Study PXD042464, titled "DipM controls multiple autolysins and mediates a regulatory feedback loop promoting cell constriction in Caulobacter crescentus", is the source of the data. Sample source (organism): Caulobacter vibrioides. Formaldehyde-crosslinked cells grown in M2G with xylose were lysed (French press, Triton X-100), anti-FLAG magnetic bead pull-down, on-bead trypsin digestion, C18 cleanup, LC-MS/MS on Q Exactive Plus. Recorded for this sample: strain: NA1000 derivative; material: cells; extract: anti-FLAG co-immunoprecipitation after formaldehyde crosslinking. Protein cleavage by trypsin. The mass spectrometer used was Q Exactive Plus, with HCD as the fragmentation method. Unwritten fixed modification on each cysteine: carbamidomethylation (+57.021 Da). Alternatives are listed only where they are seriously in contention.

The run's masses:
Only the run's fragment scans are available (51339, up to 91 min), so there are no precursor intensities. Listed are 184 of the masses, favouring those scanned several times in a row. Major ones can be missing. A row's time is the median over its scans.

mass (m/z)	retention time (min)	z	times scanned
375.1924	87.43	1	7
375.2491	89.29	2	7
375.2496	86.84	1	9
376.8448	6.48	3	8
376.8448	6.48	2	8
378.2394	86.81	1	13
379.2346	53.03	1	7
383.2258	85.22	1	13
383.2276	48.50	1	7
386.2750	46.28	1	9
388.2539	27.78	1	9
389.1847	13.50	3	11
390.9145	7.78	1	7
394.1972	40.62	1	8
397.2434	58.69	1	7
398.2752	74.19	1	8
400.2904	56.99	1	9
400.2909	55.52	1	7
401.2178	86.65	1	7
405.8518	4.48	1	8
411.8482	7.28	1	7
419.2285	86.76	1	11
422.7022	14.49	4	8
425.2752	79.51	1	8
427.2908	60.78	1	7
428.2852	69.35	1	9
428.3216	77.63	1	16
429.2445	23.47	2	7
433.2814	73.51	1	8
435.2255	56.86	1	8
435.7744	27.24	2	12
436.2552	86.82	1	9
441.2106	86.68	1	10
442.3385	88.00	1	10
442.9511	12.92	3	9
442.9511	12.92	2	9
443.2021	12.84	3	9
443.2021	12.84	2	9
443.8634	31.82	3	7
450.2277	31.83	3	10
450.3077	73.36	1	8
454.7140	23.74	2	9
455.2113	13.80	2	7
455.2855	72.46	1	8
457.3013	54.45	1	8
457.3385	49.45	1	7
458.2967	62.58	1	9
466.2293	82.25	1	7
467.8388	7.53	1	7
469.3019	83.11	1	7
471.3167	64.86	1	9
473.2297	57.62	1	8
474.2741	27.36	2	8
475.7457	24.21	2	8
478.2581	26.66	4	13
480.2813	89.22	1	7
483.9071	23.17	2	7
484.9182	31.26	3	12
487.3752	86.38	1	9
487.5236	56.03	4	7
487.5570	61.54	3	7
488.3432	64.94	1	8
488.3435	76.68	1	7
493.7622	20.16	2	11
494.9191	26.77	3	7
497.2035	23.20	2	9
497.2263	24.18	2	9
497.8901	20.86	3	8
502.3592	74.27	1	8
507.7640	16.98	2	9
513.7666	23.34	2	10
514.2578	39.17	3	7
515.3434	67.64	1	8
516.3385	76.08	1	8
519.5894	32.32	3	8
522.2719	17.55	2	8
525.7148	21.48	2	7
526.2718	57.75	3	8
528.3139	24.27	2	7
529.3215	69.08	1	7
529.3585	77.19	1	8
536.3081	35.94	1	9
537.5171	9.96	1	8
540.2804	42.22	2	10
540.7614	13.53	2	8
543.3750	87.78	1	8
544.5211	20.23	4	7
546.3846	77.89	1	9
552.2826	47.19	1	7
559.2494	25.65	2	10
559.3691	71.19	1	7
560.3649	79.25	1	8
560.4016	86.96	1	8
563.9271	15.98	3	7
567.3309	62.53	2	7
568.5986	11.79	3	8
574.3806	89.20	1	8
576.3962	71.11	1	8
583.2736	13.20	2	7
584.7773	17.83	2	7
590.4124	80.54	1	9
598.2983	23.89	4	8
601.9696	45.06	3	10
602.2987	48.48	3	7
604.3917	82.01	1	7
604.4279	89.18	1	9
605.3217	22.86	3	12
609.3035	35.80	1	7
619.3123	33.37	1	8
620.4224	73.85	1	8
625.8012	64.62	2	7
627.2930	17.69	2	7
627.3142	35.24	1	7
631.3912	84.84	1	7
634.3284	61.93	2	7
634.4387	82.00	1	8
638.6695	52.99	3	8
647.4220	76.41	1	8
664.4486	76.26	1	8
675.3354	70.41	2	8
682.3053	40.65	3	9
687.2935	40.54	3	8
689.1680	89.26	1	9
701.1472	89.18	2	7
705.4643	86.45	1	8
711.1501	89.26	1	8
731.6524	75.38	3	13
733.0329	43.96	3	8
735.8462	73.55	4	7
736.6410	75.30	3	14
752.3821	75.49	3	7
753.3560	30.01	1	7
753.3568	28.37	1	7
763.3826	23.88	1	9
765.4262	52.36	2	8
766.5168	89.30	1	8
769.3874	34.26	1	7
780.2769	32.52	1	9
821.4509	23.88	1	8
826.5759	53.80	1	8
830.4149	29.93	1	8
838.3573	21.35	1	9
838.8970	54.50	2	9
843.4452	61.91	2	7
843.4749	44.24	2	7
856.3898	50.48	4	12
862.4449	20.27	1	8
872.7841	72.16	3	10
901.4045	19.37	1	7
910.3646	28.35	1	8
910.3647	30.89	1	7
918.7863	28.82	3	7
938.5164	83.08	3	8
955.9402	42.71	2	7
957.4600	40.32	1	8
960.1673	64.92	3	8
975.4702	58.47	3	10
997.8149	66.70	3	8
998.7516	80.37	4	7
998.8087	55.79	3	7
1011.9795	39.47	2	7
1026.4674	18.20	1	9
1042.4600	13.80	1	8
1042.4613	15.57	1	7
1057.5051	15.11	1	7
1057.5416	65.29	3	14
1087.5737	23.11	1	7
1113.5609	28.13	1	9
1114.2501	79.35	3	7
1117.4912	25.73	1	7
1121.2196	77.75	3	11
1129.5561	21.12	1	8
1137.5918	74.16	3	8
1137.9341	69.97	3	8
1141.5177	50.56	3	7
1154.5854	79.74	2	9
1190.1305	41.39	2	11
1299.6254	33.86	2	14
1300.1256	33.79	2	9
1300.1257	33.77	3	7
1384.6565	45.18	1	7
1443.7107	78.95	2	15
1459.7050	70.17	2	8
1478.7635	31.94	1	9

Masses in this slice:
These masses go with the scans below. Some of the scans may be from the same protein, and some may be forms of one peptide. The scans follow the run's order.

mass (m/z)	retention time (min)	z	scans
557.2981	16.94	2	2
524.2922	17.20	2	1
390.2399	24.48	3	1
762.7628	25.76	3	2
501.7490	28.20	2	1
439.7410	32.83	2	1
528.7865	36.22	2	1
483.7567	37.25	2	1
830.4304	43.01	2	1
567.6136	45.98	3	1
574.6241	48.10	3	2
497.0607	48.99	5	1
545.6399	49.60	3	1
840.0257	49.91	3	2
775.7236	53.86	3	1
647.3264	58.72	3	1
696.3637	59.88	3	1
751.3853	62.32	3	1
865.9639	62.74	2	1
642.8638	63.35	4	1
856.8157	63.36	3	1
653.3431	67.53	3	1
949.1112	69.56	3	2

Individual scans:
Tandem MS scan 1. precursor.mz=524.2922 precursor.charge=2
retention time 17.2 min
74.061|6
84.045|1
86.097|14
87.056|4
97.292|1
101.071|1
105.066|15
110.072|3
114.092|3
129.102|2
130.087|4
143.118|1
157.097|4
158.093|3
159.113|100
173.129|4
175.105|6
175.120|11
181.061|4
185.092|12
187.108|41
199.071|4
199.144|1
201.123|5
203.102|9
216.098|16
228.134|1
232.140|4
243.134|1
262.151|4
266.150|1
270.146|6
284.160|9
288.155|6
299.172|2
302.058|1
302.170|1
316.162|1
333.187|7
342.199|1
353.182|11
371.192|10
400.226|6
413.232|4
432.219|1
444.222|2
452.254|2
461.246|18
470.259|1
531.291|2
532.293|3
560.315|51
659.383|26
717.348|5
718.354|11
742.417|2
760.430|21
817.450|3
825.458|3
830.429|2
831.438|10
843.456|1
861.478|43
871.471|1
Matched peaks:
74.061	immonium T
84.045	immonium Q-NH3
101.071	immonium Q
158.093	y1-NH3
159.113	a2
173.129	int VT-CO
175.120	y1
185.092	int TT-H2O
187.108	b2
199.144	int VV
201.123	int VT
203.102	int TT
228.134	int VQ
262.151	y2
270.146	b3-H2O
284.160	int VTT-H2O
288.155	b3
299.172	int VQA
302.170	int VTT
316.162	y3-NH3
333.187	y3
371.192	b4-H2O
444.222	y4-NH3
461.246	y4
470.259	b5-H2O
560.315	y5
659.383	y6
742.417	y7-H2O
760.430	y7
861.478	y8
Possible identities:
#1 SVTTVVQASR - confident
Protein: Aminopeptidase (CCNA_02588, A0A0H3CB14)

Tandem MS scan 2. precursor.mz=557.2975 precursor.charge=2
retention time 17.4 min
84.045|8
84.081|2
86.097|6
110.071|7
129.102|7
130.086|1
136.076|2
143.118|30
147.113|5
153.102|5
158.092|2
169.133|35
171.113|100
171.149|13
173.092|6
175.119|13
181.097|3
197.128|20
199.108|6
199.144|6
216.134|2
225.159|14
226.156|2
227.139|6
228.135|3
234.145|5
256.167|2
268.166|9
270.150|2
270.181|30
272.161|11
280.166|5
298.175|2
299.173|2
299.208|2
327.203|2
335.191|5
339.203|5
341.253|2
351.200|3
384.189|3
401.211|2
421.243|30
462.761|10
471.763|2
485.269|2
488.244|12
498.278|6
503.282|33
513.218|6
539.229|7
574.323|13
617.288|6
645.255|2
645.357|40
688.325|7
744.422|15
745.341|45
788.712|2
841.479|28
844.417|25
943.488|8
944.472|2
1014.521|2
Matched peaks:
84.045	immonium E-H2O
143.118	a2
153.102	b2-H2O
158.092	y1-NH3
171.113	b2
171.149	int VV-CO
175.119	y1
199.144	int VV
228.135	int VGA
256.167	int VVG
270.181	b3
327.203	int AVVG
384.189	y3-NH3
401.211	y3
488.244	y4
617.288	y5
688.325	y6
745.341	y7
844.417	y8
943.488	y9
1014.521	y10
Possible identities:
#1 VAVVGAESPER - confident
Protein: FrnE protein (CCNA_01919, A0A0H3C932)
Probably co-isolated: VATPVAAPATSK, charge 2, m/z 556.82; its peaks: y1 147.113, y2 234.145, b3 272.161, y3 335.191, y5 503.282, y6 574.323, y7 645.357, y8 744.422, y9 841.479

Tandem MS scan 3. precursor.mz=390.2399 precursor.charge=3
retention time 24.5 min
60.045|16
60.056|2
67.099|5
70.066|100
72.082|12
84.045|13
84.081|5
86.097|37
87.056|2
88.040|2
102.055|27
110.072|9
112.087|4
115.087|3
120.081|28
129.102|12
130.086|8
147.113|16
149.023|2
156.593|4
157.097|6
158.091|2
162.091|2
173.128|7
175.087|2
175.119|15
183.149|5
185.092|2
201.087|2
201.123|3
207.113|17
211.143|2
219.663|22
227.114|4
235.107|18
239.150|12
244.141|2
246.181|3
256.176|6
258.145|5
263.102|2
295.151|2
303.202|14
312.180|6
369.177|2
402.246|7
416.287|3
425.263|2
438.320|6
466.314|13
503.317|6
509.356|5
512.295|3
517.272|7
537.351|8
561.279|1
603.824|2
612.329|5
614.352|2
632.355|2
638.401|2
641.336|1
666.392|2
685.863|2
Matched peaks:
60.045	immonium S
70.066	immonium P
72.082	immonium V
84.045	immonium E-H2O
84.081	immonium K-NH3
86.097	immonium L/I
102.055	immonium E
112.087	immonium R-NH3
120.081	b2-NH3++
129.102	y1-H2O
130.086	y1-NH3
147.113	y1
157.097	int GV
173.128	int SI-CO
183.149	int PL-CO
201.087	int AE
201.123	int SI
211.143	int PL
239.150	b2-NH3
246.181	y2
256.176	b2
258.145	int SIG
303.202	y3
416.287	y4
438.320	a4
466.314	b4
503.317	y5
509.356	a5
537.351	b5
614.352	y6-H2O
632.355	y6
638.401	a6
666.392	b6
Possible identities:
#1 VRPLAESIGVK - confident
Protein: Enoyl-[acyl-carrier-protein] reductase [NADH] (fabI, A0A0H3CEH0)

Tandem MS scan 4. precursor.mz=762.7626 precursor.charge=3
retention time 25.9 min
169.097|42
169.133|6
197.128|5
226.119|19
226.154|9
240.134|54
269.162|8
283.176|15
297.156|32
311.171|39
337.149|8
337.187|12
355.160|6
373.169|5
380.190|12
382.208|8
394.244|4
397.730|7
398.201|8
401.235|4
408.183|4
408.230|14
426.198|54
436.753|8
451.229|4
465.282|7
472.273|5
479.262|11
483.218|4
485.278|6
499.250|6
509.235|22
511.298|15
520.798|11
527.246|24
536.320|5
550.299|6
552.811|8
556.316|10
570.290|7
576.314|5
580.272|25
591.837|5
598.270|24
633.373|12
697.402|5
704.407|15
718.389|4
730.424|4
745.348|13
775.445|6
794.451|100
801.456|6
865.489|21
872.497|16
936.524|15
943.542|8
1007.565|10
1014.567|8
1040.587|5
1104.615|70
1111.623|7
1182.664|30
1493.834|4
Matched peaks: no assignments
Possible identities: unidentified

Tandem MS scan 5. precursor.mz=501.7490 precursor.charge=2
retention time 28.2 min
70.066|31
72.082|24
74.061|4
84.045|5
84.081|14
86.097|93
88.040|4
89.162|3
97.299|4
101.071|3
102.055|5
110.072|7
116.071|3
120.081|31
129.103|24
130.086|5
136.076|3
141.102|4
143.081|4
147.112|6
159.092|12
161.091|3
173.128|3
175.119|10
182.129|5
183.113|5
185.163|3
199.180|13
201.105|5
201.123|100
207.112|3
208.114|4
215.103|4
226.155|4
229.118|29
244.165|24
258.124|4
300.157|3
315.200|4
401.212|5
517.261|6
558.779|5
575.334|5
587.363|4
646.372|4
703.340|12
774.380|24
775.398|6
Matched peaks:
70.066	immonium P
84.081	immonium K-NH3
86.097	immonium L/I
88.040	a1
129.103	y1-H2O
130.086	y1-NH3
147.112	y1
159.092	immonium W
201.123	a2
226.155	y2-H2O
229.118	b2
244.165	y2
258.124	int AW
300.157	b3
315.200	y3
517.261	y5
703.340	y6
774.380	y7
Possible identities:
#1 DIAWSDAPK - confident
Protein: Uncharacterized protein (CCNA_02100, A0A0H3CB36)

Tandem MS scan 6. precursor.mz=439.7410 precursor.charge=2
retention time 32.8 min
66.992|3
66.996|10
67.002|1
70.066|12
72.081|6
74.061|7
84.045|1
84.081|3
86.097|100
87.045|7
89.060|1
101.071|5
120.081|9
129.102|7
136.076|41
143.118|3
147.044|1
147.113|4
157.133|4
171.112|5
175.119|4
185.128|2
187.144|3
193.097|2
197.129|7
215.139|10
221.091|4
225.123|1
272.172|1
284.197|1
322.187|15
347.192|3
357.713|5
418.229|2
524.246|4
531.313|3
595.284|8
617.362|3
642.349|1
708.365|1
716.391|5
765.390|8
Matched peaks:
86.097	immonium L/I
120.081	immonium F
143.118	a2
157.133	int LA-CO
171.112	b2
175.119	y1
185.128	int LA
284.197	b3
322.187	y2
524.246	y4
595.284	y5
708.365	y6
765.390	y7
Possible identities:
#1 LGLASDFR - confident
Protein: Uncharacterized protein (CCNA_03604, A0A0H3CDT3)

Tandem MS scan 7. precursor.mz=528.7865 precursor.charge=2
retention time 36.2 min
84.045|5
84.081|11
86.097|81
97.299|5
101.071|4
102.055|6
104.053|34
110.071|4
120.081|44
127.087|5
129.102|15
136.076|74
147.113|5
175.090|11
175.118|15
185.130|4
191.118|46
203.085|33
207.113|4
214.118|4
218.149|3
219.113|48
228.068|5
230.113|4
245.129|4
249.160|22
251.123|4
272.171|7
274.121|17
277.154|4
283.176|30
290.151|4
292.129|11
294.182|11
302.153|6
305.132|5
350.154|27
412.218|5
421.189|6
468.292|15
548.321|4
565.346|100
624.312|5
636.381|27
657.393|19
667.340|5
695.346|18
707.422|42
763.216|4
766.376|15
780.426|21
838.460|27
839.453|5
Matched peaks:
104.053	immonium M
120.081	immonium F
175.090	int MA-CO
175.118	y1
191.118	a2
203.085	int MA
219.113	b2
272.171	y2
274.121	int MAA
283.176	y5++
294.182	int PPV
350.154	b3
421.189	b4
468.292	y4
548.321	y5-NH3
565.346	y5
636.381	y6
707.422	y7
838.460	y8
Possible identities:
#1 AFMAAPPVPR - confident
Protein: Aminopeptidase (CCNA_02588, A0A0H3CB14)

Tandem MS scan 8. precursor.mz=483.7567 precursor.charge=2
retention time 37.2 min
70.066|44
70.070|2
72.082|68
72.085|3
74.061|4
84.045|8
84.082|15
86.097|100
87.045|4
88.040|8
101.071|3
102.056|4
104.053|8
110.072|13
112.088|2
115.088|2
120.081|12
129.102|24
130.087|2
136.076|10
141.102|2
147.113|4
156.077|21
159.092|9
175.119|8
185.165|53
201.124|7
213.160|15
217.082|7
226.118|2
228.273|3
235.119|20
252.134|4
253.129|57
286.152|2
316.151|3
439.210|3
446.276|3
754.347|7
Matched peaks:
70.066	immonium P
72.082	immonium V
84.045	immonium E-H2O
86.097	immonium L/I
102.056	immonium E
110.072	immonium H
156.077	y1
159.092	immonium W
185.165	a2
201.124	int LS
213.160	b2
217.082	int SE
235.119	y2-H2O
253.129	y2
316.151	int SEV
439.210	y3
754.347	y6
Possible identities:
#1 VLSEVWPH - probable
Protein: Uncharacterized protein (CCNA_02100, A0A0H3CB36)

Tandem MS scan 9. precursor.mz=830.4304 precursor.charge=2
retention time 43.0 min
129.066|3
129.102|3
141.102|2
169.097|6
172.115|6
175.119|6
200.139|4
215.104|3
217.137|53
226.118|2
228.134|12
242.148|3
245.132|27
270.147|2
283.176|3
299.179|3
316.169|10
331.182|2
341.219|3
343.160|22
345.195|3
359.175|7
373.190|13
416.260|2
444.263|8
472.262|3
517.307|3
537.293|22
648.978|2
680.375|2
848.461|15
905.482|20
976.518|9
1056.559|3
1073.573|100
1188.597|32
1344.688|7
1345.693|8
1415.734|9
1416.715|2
Matched peaks:
129.066	int AG
141.102	int PA-CO
169.097	int PA
175.119	y1
215.104	int VD
217.137	a2
226.118	int PAG
228.134	int AGV
242.148	int IAG
245.132	b2
316.169	b3
341.219	int IAGV
343.160	int AGVD
345.195	a4
373.190	b4
416.260	y4
444.263	a5
472.262	b5
517.307	y5
537.293	y11++
680.375	y6
848.461	y8
905.482	y9
976.518	y10
1073.573	y11
1188.597	y12
1344.688	y14
1345.693	y14 isotope
1415.734	y15
Possible identities:
#1 MIAGVDPAGPAYTAGLR - confident
Protein: PDZ domain trypsin-like serine protease (CCNA_03396, A0A0H3CET4)

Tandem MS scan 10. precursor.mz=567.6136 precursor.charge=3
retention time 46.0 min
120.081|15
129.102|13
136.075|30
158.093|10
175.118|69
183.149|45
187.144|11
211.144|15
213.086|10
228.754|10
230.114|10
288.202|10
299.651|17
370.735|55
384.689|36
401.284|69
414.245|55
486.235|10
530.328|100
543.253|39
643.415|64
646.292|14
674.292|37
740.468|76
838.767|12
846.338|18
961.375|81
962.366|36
Matched peaks:
158.093	y1-NH3
175.118	y1
183.149	int PL-CO
211.144	int PL
213.086	int DP
288.202	y2
370.735	y6++
401.284	y3
486.235	b4
530.328	y4
543.253	b5
643.415	y5
646.292	a6
674.292	b6
740.468	y6
846.338	b8
961.375	b9
Possible identities:
#1 AREEGMGDDPLEILR - confident
Protein: Nicotinate-nucleotide--dimethylbenzimidazole phosphoribosyltransferase (CCNA_01367, A0A0H3C745)

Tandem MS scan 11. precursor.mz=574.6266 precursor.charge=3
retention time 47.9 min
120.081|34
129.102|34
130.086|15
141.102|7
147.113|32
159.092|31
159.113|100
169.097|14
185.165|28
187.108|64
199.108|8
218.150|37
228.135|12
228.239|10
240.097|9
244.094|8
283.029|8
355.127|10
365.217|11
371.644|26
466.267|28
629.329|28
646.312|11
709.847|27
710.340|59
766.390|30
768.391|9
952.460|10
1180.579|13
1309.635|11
Matched peaks:
120.081	immonium F
129.102	y1-H2O
130.086	y1-NH3
147.113	y1
159.092	immonium W
159.113	a2
169.097	b2-H2O
187.108	b2
218.150	y2
228.135	int VQ
244.094	int QD
365.217	y3
466.267	y4
629.329	y5
646.312	y10-NH3++
709.847	y11-H2O++
710.340	y11-NH3++
766.390	y6
768.391	y12++
952.460	y7
1180.579	y9
Possible identities:
#1 VSVQQDLWHYTFAK - confident
Protein: Citrate lyase beta subunit (CCNA_03094, A0A0H3CAR4)

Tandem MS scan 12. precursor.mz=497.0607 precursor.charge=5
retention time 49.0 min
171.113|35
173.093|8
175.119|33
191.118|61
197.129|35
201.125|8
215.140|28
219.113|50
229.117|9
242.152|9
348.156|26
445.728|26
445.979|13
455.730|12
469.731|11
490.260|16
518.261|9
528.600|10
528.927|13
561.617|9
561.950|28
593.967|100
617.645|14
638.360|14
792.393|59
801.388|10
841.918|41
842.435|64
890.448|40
Matched peaks:
171.113	int IG
175.119	y1
191.118	a2
197.129	int PV
219.113	b2
242.152	int GLA
348.156	b3
490.260	y8++
518.261	b5
528.600	y13+++
561.617	y14+++
593.967	y15+++
617.645	y16+++
638.360	y5
792.393	y13++
841.918	y14++
842.435	y7
890.448	y15++
Possible identities:
#1 FAEIGLAPVGDRFEHGFSFTKR - confident
Protein: Aminopeptidase (CCNA_02588, A0A0H3CB14)

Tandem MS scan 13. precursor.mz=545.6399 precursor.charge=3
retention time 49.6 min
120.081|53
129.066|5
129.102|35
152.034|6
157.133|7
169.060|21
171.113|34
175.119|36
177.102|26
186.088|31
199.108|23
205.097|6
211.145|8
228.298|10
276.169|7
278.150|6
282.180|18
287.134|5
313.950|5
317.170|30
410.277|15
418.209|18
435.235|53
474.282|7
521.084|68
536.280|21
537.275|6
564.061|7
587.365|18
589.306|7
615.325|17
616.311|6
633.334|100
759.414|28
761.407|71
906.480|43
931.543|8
Matched peaks:
120.081	immonium F
129.066	int GA
171.113	int IG
175.119	y1
177.102	a2
199.108	int PT
205.097	b2
211.145	int PL
276.169	int FK
282.180	int PLA
317.170	y5++
410.277	int KPLA
418.209	y3-NH3
435.235	y3
536.280	y4
615.325	y5-H2O
616.311	y5-NH3
633.334	y5
761.407	y7
931.543	b9
Possible identities:
#1 GFFKPLAIGAPTPYR - confident
Protein: Citrate lyase beta subunit (CCNA_03094, A0A0H3CAR4)

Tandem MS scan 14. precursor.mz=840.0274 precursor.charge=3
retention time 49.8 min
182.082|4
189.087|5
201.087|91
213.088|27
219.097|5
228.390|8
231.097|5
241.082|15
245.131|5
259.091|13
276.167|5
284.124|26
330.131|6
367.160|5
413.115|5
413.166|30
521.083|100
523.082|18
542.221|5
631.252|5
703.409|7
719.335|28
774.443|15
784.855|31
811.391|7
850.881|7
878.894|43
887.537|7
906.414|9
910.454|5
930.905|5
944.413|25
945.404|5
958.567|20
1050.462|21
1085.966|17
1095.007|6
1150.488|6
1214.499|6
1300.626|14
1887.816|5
Matched peaks:
189.087	b2
201.087	y2-H2O
213.088	int PD
219.097	y2
231.097	int EE-CO
241.082	int EE-H2O
259.091	int EE
284.124	int PDA
330.131	y3-H2O
413.166	int PDAE
631.252	y6
719.335	b14++
784.855	b15++
811.391	b8
878.894	b17++
910.454	b9
944.413	b18++
1050.462	b20++
1085.966	b21++
1150.488	b22++
1300.626	b13
1887.816	b18
Possible identities:
#1 STTGEVVHVDAGFHMMGMPDAEEA - probable
Protein: Enoyl-[acyl-carrier-protein] reductase [NADH] (fabI, A0A0H3CEH0)

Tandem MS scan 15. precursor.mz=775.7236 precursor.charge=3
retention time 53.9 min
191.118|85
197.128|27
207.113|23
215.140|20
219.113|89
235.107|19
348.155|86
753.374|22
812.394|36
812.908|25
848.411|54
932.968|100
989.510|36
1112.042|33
Relative to scan 12, this peptide measures about 156.12 Da lighter. Shared peaks include that scan's b2 and b3. Moved by the same mass, divided by the ion's charge: that scan's y15++ to 812.394 (y14++ here).
Matched peaks:
191.118	a2
197.128	int PV
207.113	int FS-CO
219.113	b2
235.107	int FS
348.155	b3
812.394	y14++
932.968	y17++
989.510	y18++
Possible identities:
#1 FAEIGLAPVGDRFEHGFSFTK - possible
Protein: Aminopeptidase (CCNA_02588, A0A0H3CB14), if the peptide is right

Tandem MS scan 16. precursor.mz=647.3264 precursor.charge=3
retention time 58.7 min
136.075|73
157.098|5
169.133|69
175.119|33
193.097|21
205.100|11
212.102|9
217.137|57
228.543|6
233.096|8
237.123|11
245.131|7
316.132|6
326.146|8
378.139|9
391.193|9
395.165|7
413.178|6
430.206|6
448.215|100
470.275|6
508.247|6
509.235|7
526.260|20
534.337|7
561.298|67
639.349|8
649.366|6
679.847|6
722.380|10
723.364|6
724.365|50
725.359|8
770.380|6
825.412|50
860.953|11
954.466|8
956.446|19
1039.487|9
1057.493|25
Matched peaks:
136.075	immonium Y
175.119	y1
205.100	int TM-CO
212.102	int PN
217.137	a2
233.096	int TM
245.131	b2
326.146	int PNGG
391.193	y3
413.178	int PNGGS
430.206	y4-H2O
448.215	y4
526.260	int PNGGSL
561.298	y5
724.365	y6
770.380	b8
825.412	y7
956.446	y8
1039.487	y9-H2O
1057.493	y9
Possible identities:
#1 LMPNGGSLITMTYLGSER - confident
Protein: Enoyl-[acyl-carrier-protein] reductase [NADH] (fabI, A0A0H3CEH0)

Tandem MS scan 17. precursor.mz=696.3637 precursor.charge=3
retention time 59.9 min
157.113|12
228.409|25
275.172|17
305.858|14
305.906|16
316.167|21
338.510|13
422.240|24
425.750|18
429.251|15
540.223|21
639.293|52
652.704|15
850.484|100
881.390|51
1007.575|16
Matched peaks:
275.172	y3
316.167	int PFA
422.240	y4
425.750	y8++
429.251	int PFAI
540.223	b5
639.293	b6
850.484	y8
881.390	b9
Possible identities:
#1 EHAMAVQGGVTGVPFAIFAGK - probable
Protein: FrnE protein (CCNA_01919, A0A0H3C932)

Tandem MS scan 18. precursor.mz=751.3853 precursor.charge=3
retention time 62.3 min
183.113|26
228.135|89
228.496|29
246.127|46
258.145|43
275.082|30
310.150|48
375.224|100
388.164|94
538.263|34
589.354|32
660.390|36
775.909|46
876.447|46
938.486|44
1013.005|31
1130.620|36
Matched peaks:
228.135	b2
258.145	y2-H2O
275.082	int NC
375.224	y3
388.164	b3
589.354	y5
660.390	y6
775.909	y13++
876.447	y15++
1013.005	y17++
1130.620	y10
Possible identities:
#1 INCLNSPWHLDEIATIVEK - probable
Protein: Citrate lyase beta subunit (CCNA_03094, A0A0H3CAR4)

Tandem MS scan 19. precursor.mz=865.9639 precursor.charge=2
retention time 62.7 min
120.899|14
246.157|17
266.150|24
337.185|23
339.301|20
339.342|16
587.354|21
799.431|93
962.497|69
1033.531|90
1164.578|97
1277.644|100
Matched peaks:
246.157	y2
337.185	b4-H2O
587.354	y5
799.431	y7
962.497	y8
1033.531	y9
1164.578	y10
1277.644	y11
Possible identities:
#1 LGPSVLMAYPDLVEAR - probable
Protein: PDZ domain trypsin-like serine protease (CCNA_03396, A0A0H3CET4)

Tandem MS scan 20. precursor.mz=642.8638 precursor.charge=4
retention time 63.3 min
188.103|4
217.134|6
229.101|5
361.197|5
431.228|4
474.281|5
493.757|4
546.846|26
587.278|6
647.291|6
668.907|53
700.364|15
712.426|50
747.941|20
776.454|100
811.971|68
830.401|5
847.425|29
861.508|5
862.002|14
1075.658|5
Matched peaks:
188.103	a2
546.846	y9++
587.278	b5
668.907	y11++
700.364	b6
712.426	y12++
747.941	y13++
776.454	y14++
811.971	y15++
830.401	b7-NH3
847.425	b7
861.508	y16++
1075.658	y9-NH3
Possible identities:
#1 NTKNELFVAGASPFPVLRPILER - probable
Protein: Aminopeptidase (CCNA_02588, A0A0H3CB14)

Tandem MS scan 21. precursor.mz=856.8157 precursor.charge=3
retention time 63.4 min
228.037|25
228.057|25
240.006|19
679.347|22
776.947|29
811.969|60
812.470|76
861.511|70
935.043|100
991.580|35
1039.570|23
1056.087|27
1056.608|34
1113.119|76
Matched peaks:
811.969	y15++
812.470	y15++ isotope
861.511	y16++
935.043	y17++
991.580	y18++
1056.087	y19++
1113.119	y20++
Possible identities:
#1 NTKNELFVAGASPFPVLRPILER - probable
Protein: Aminopeptidase (CCNA_02588, A0A0H3CB14)

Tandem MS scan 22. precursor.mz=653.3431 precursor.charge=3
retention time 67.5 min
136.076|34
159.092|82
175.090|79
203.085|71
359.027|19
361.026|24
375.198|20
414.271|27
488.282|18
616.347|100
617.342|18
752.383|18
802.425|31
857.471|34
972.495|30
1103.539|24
Matched peaks:
136.076	immonium Y
159.092	immonium W
375.198	y3
488.282	y4
616.347	y6
752.383	b9
802.425	y7
Possible identities:
#1 IGADPLGGAAVAYWGAIAER - probable
Protein: Phosphoglucomutase (CCNA_00083, A0A0H3C2P3)
Probably co-isolated: MAMDSLQDPVAK, charge 2, m/z 653.31; its peaks: b2 203.085, y4 414.271, y8 857.471, y9 972.495, y10 1103.539

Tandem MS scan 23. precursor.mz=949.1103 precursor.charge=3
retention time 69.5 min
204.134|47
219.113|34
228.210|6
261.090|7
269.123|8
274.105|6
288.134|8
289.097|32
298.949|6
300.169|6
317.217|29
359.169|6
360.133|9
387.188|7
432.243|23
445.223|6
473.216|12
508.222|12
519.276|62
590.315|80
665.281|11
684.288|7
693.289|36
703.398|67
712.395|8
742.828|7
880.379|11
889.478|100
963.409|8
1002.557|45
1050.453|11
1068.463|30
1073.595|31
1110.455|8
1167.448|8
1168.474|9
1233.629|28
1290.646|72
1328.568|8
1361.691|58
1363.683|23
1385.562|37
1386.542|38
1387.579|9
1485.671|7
Matched peaks:
204.134	y2
219.113	b2
261.090	int ME
274.105	int ASD
288.134	b3-H2O
289.097	int AGC
300.169	int LW
317.217	y3
359.169	b4-H2O
360.133	int AGCA
387.188	int LASD
432.243	y4
508.222	b5
519.276	y5
590.315	y6
684.288	b13-H2O++
693.289	b13++
703.398	y7
742.828	b14++
880.379	b8
889.478	y8
963.409	b9-H2O
1002.557	y9
1050.453	b10-H2O
1068.463	b10
1073.595	y10
1233.629	y11
1290.646	y12
1328.568	b12
1361.691	y13
1385.562	b13
Possible identities:
#1 AFSAMKEDTSMEGVAGCALWLASDLGK - confident
Protein: Enoyl-[acyl-carrier-protein] reductase [NADH] (fabI, A0A0H3CEH0)

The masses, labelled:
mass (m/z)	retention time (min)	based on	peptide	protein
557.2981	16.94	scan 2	VAVVGAESPER	FrnE protein (A0A0H3C932)
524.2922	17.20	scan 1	SVTTVVQASR	Aminopeptidase (A0A0H3CB14)
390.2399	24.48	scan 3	VRPLAESIGVK	fabI
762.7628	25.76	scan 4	no label	-
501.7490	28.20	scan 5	DIAWSDAPK	Uncharacterized protein (A0A0H3CB36)
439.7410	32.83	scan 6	LGLASDFR	Uncharacterized protein (A0A0H3CDT3)
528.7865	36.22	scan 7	AFMAAPPVPR	Aminopeptidase (A0A0H3CB14)
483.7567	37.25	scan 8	VLSEVWPH	Uncharacterized protein (A0A0H3CB36)
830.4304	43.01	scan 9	MIAGVDPAGPAYTAGLR	PDZ domain trypsin-like serine protease (A0A0H3CET4)
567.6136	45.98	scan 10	AREEGMGDDPLEILR	Nicotinate-nucleotide--dimethylbenzimidazole phosphoribosyltransferase (A0A0H3C745)
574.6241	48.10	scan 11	VSVQQDLWHYTFAK	Citrate lyase beta subunit (A0A0H3CAR4)
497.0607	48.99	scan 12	FAEIGLAPVGDRFEHGFSFTKR	Aminopeptidase (A0A0H3CB14)
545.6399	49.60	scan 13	GFFKPLAIGAPTPYR	Citrate lyase beta subunit (A0A0H3CAR4)
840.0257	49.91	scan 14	STTGEVVHVDAGFHMMGMPDAEEA	fabI
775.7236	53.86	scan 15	FAEIGLAPVGDRFEHGFSFTK (uncertain)	Aminopeptidase (A0A0H3CB14), if the peptide is right
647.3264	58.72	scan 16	LMPNGGSLITMTYLGSER	fabI
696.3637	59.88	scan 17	EHAMAVQGGVTGVPFAIFAGK	FrnE protein (A0A0H3C932)
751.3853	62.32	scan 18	INCLNSPWHLDEIATIVEK	Citrate lyase beta subunit (A0A0H3CAR4)
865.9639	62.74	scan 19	LGPSVLMAYPDLVEAR	PDZ domain trypsin-like serine protease (A0A0H3CET4)
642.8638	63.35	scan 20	NTKNELFVAGASPFPVLRPILER	Aminopeptidase (A0A0H3CB14)
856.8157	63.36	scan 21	NTKNELFVAGASPFPVLRPILER	Aminopeptidase (A0A0H3CB14)
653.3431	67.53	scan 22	IGADPLGGAAVAYWGAIAER	Phosphoglucomutase (A0A0H3C2P3)
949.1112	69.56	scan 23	AFSAMKEDTSMEGVAGCALWLASDLGK	fabI

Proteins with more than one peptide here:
- Scans 1, 7, 12, 20 and 21: 4 peptides of Aminopeptidase (CCNA_02588, A0A0H3CB14). These scans cover residues 63-84, 170-179, 194-216 and 285-294 of its 309 residues. Scan 15 may belong here too.
- Scans 2 and 17: 2 peptides of FrnE protein (CCNA_01919, A0A0H3C932). These scans cover residues 172-203 of its 214 residues.
- Scans 3, 14, 16 and 23: 4 peptides of Enoyl-[acyl-carrier-protein] reductase [NADH] (fabI, A0A0H3CEH0). These scans cover residues 57-67, 143-160 and 221-271 of its 271 residues.
- Scans 5 and 8: 2 peptides of Uncharacterized protein (CCNA_02100, A0A0H3CB36). These scans cover residues 90-98 and 152-159 of its 159 residues.
- Scans 9 and 19: 2 peptides of PDZ domain trypsin-like serine protease (CCNA_03396, A0A0H3CET4). These scans cover residues 189-204 and 490-506 of its 574 residues.
- Scans 11, 13 and 18: 3 peptides of Citrate lyase beta subunit (CCNA_03094, A0A0H3CAR4). These scans cover residues 9-23, 97-115 and 221-234 of its 352 residues.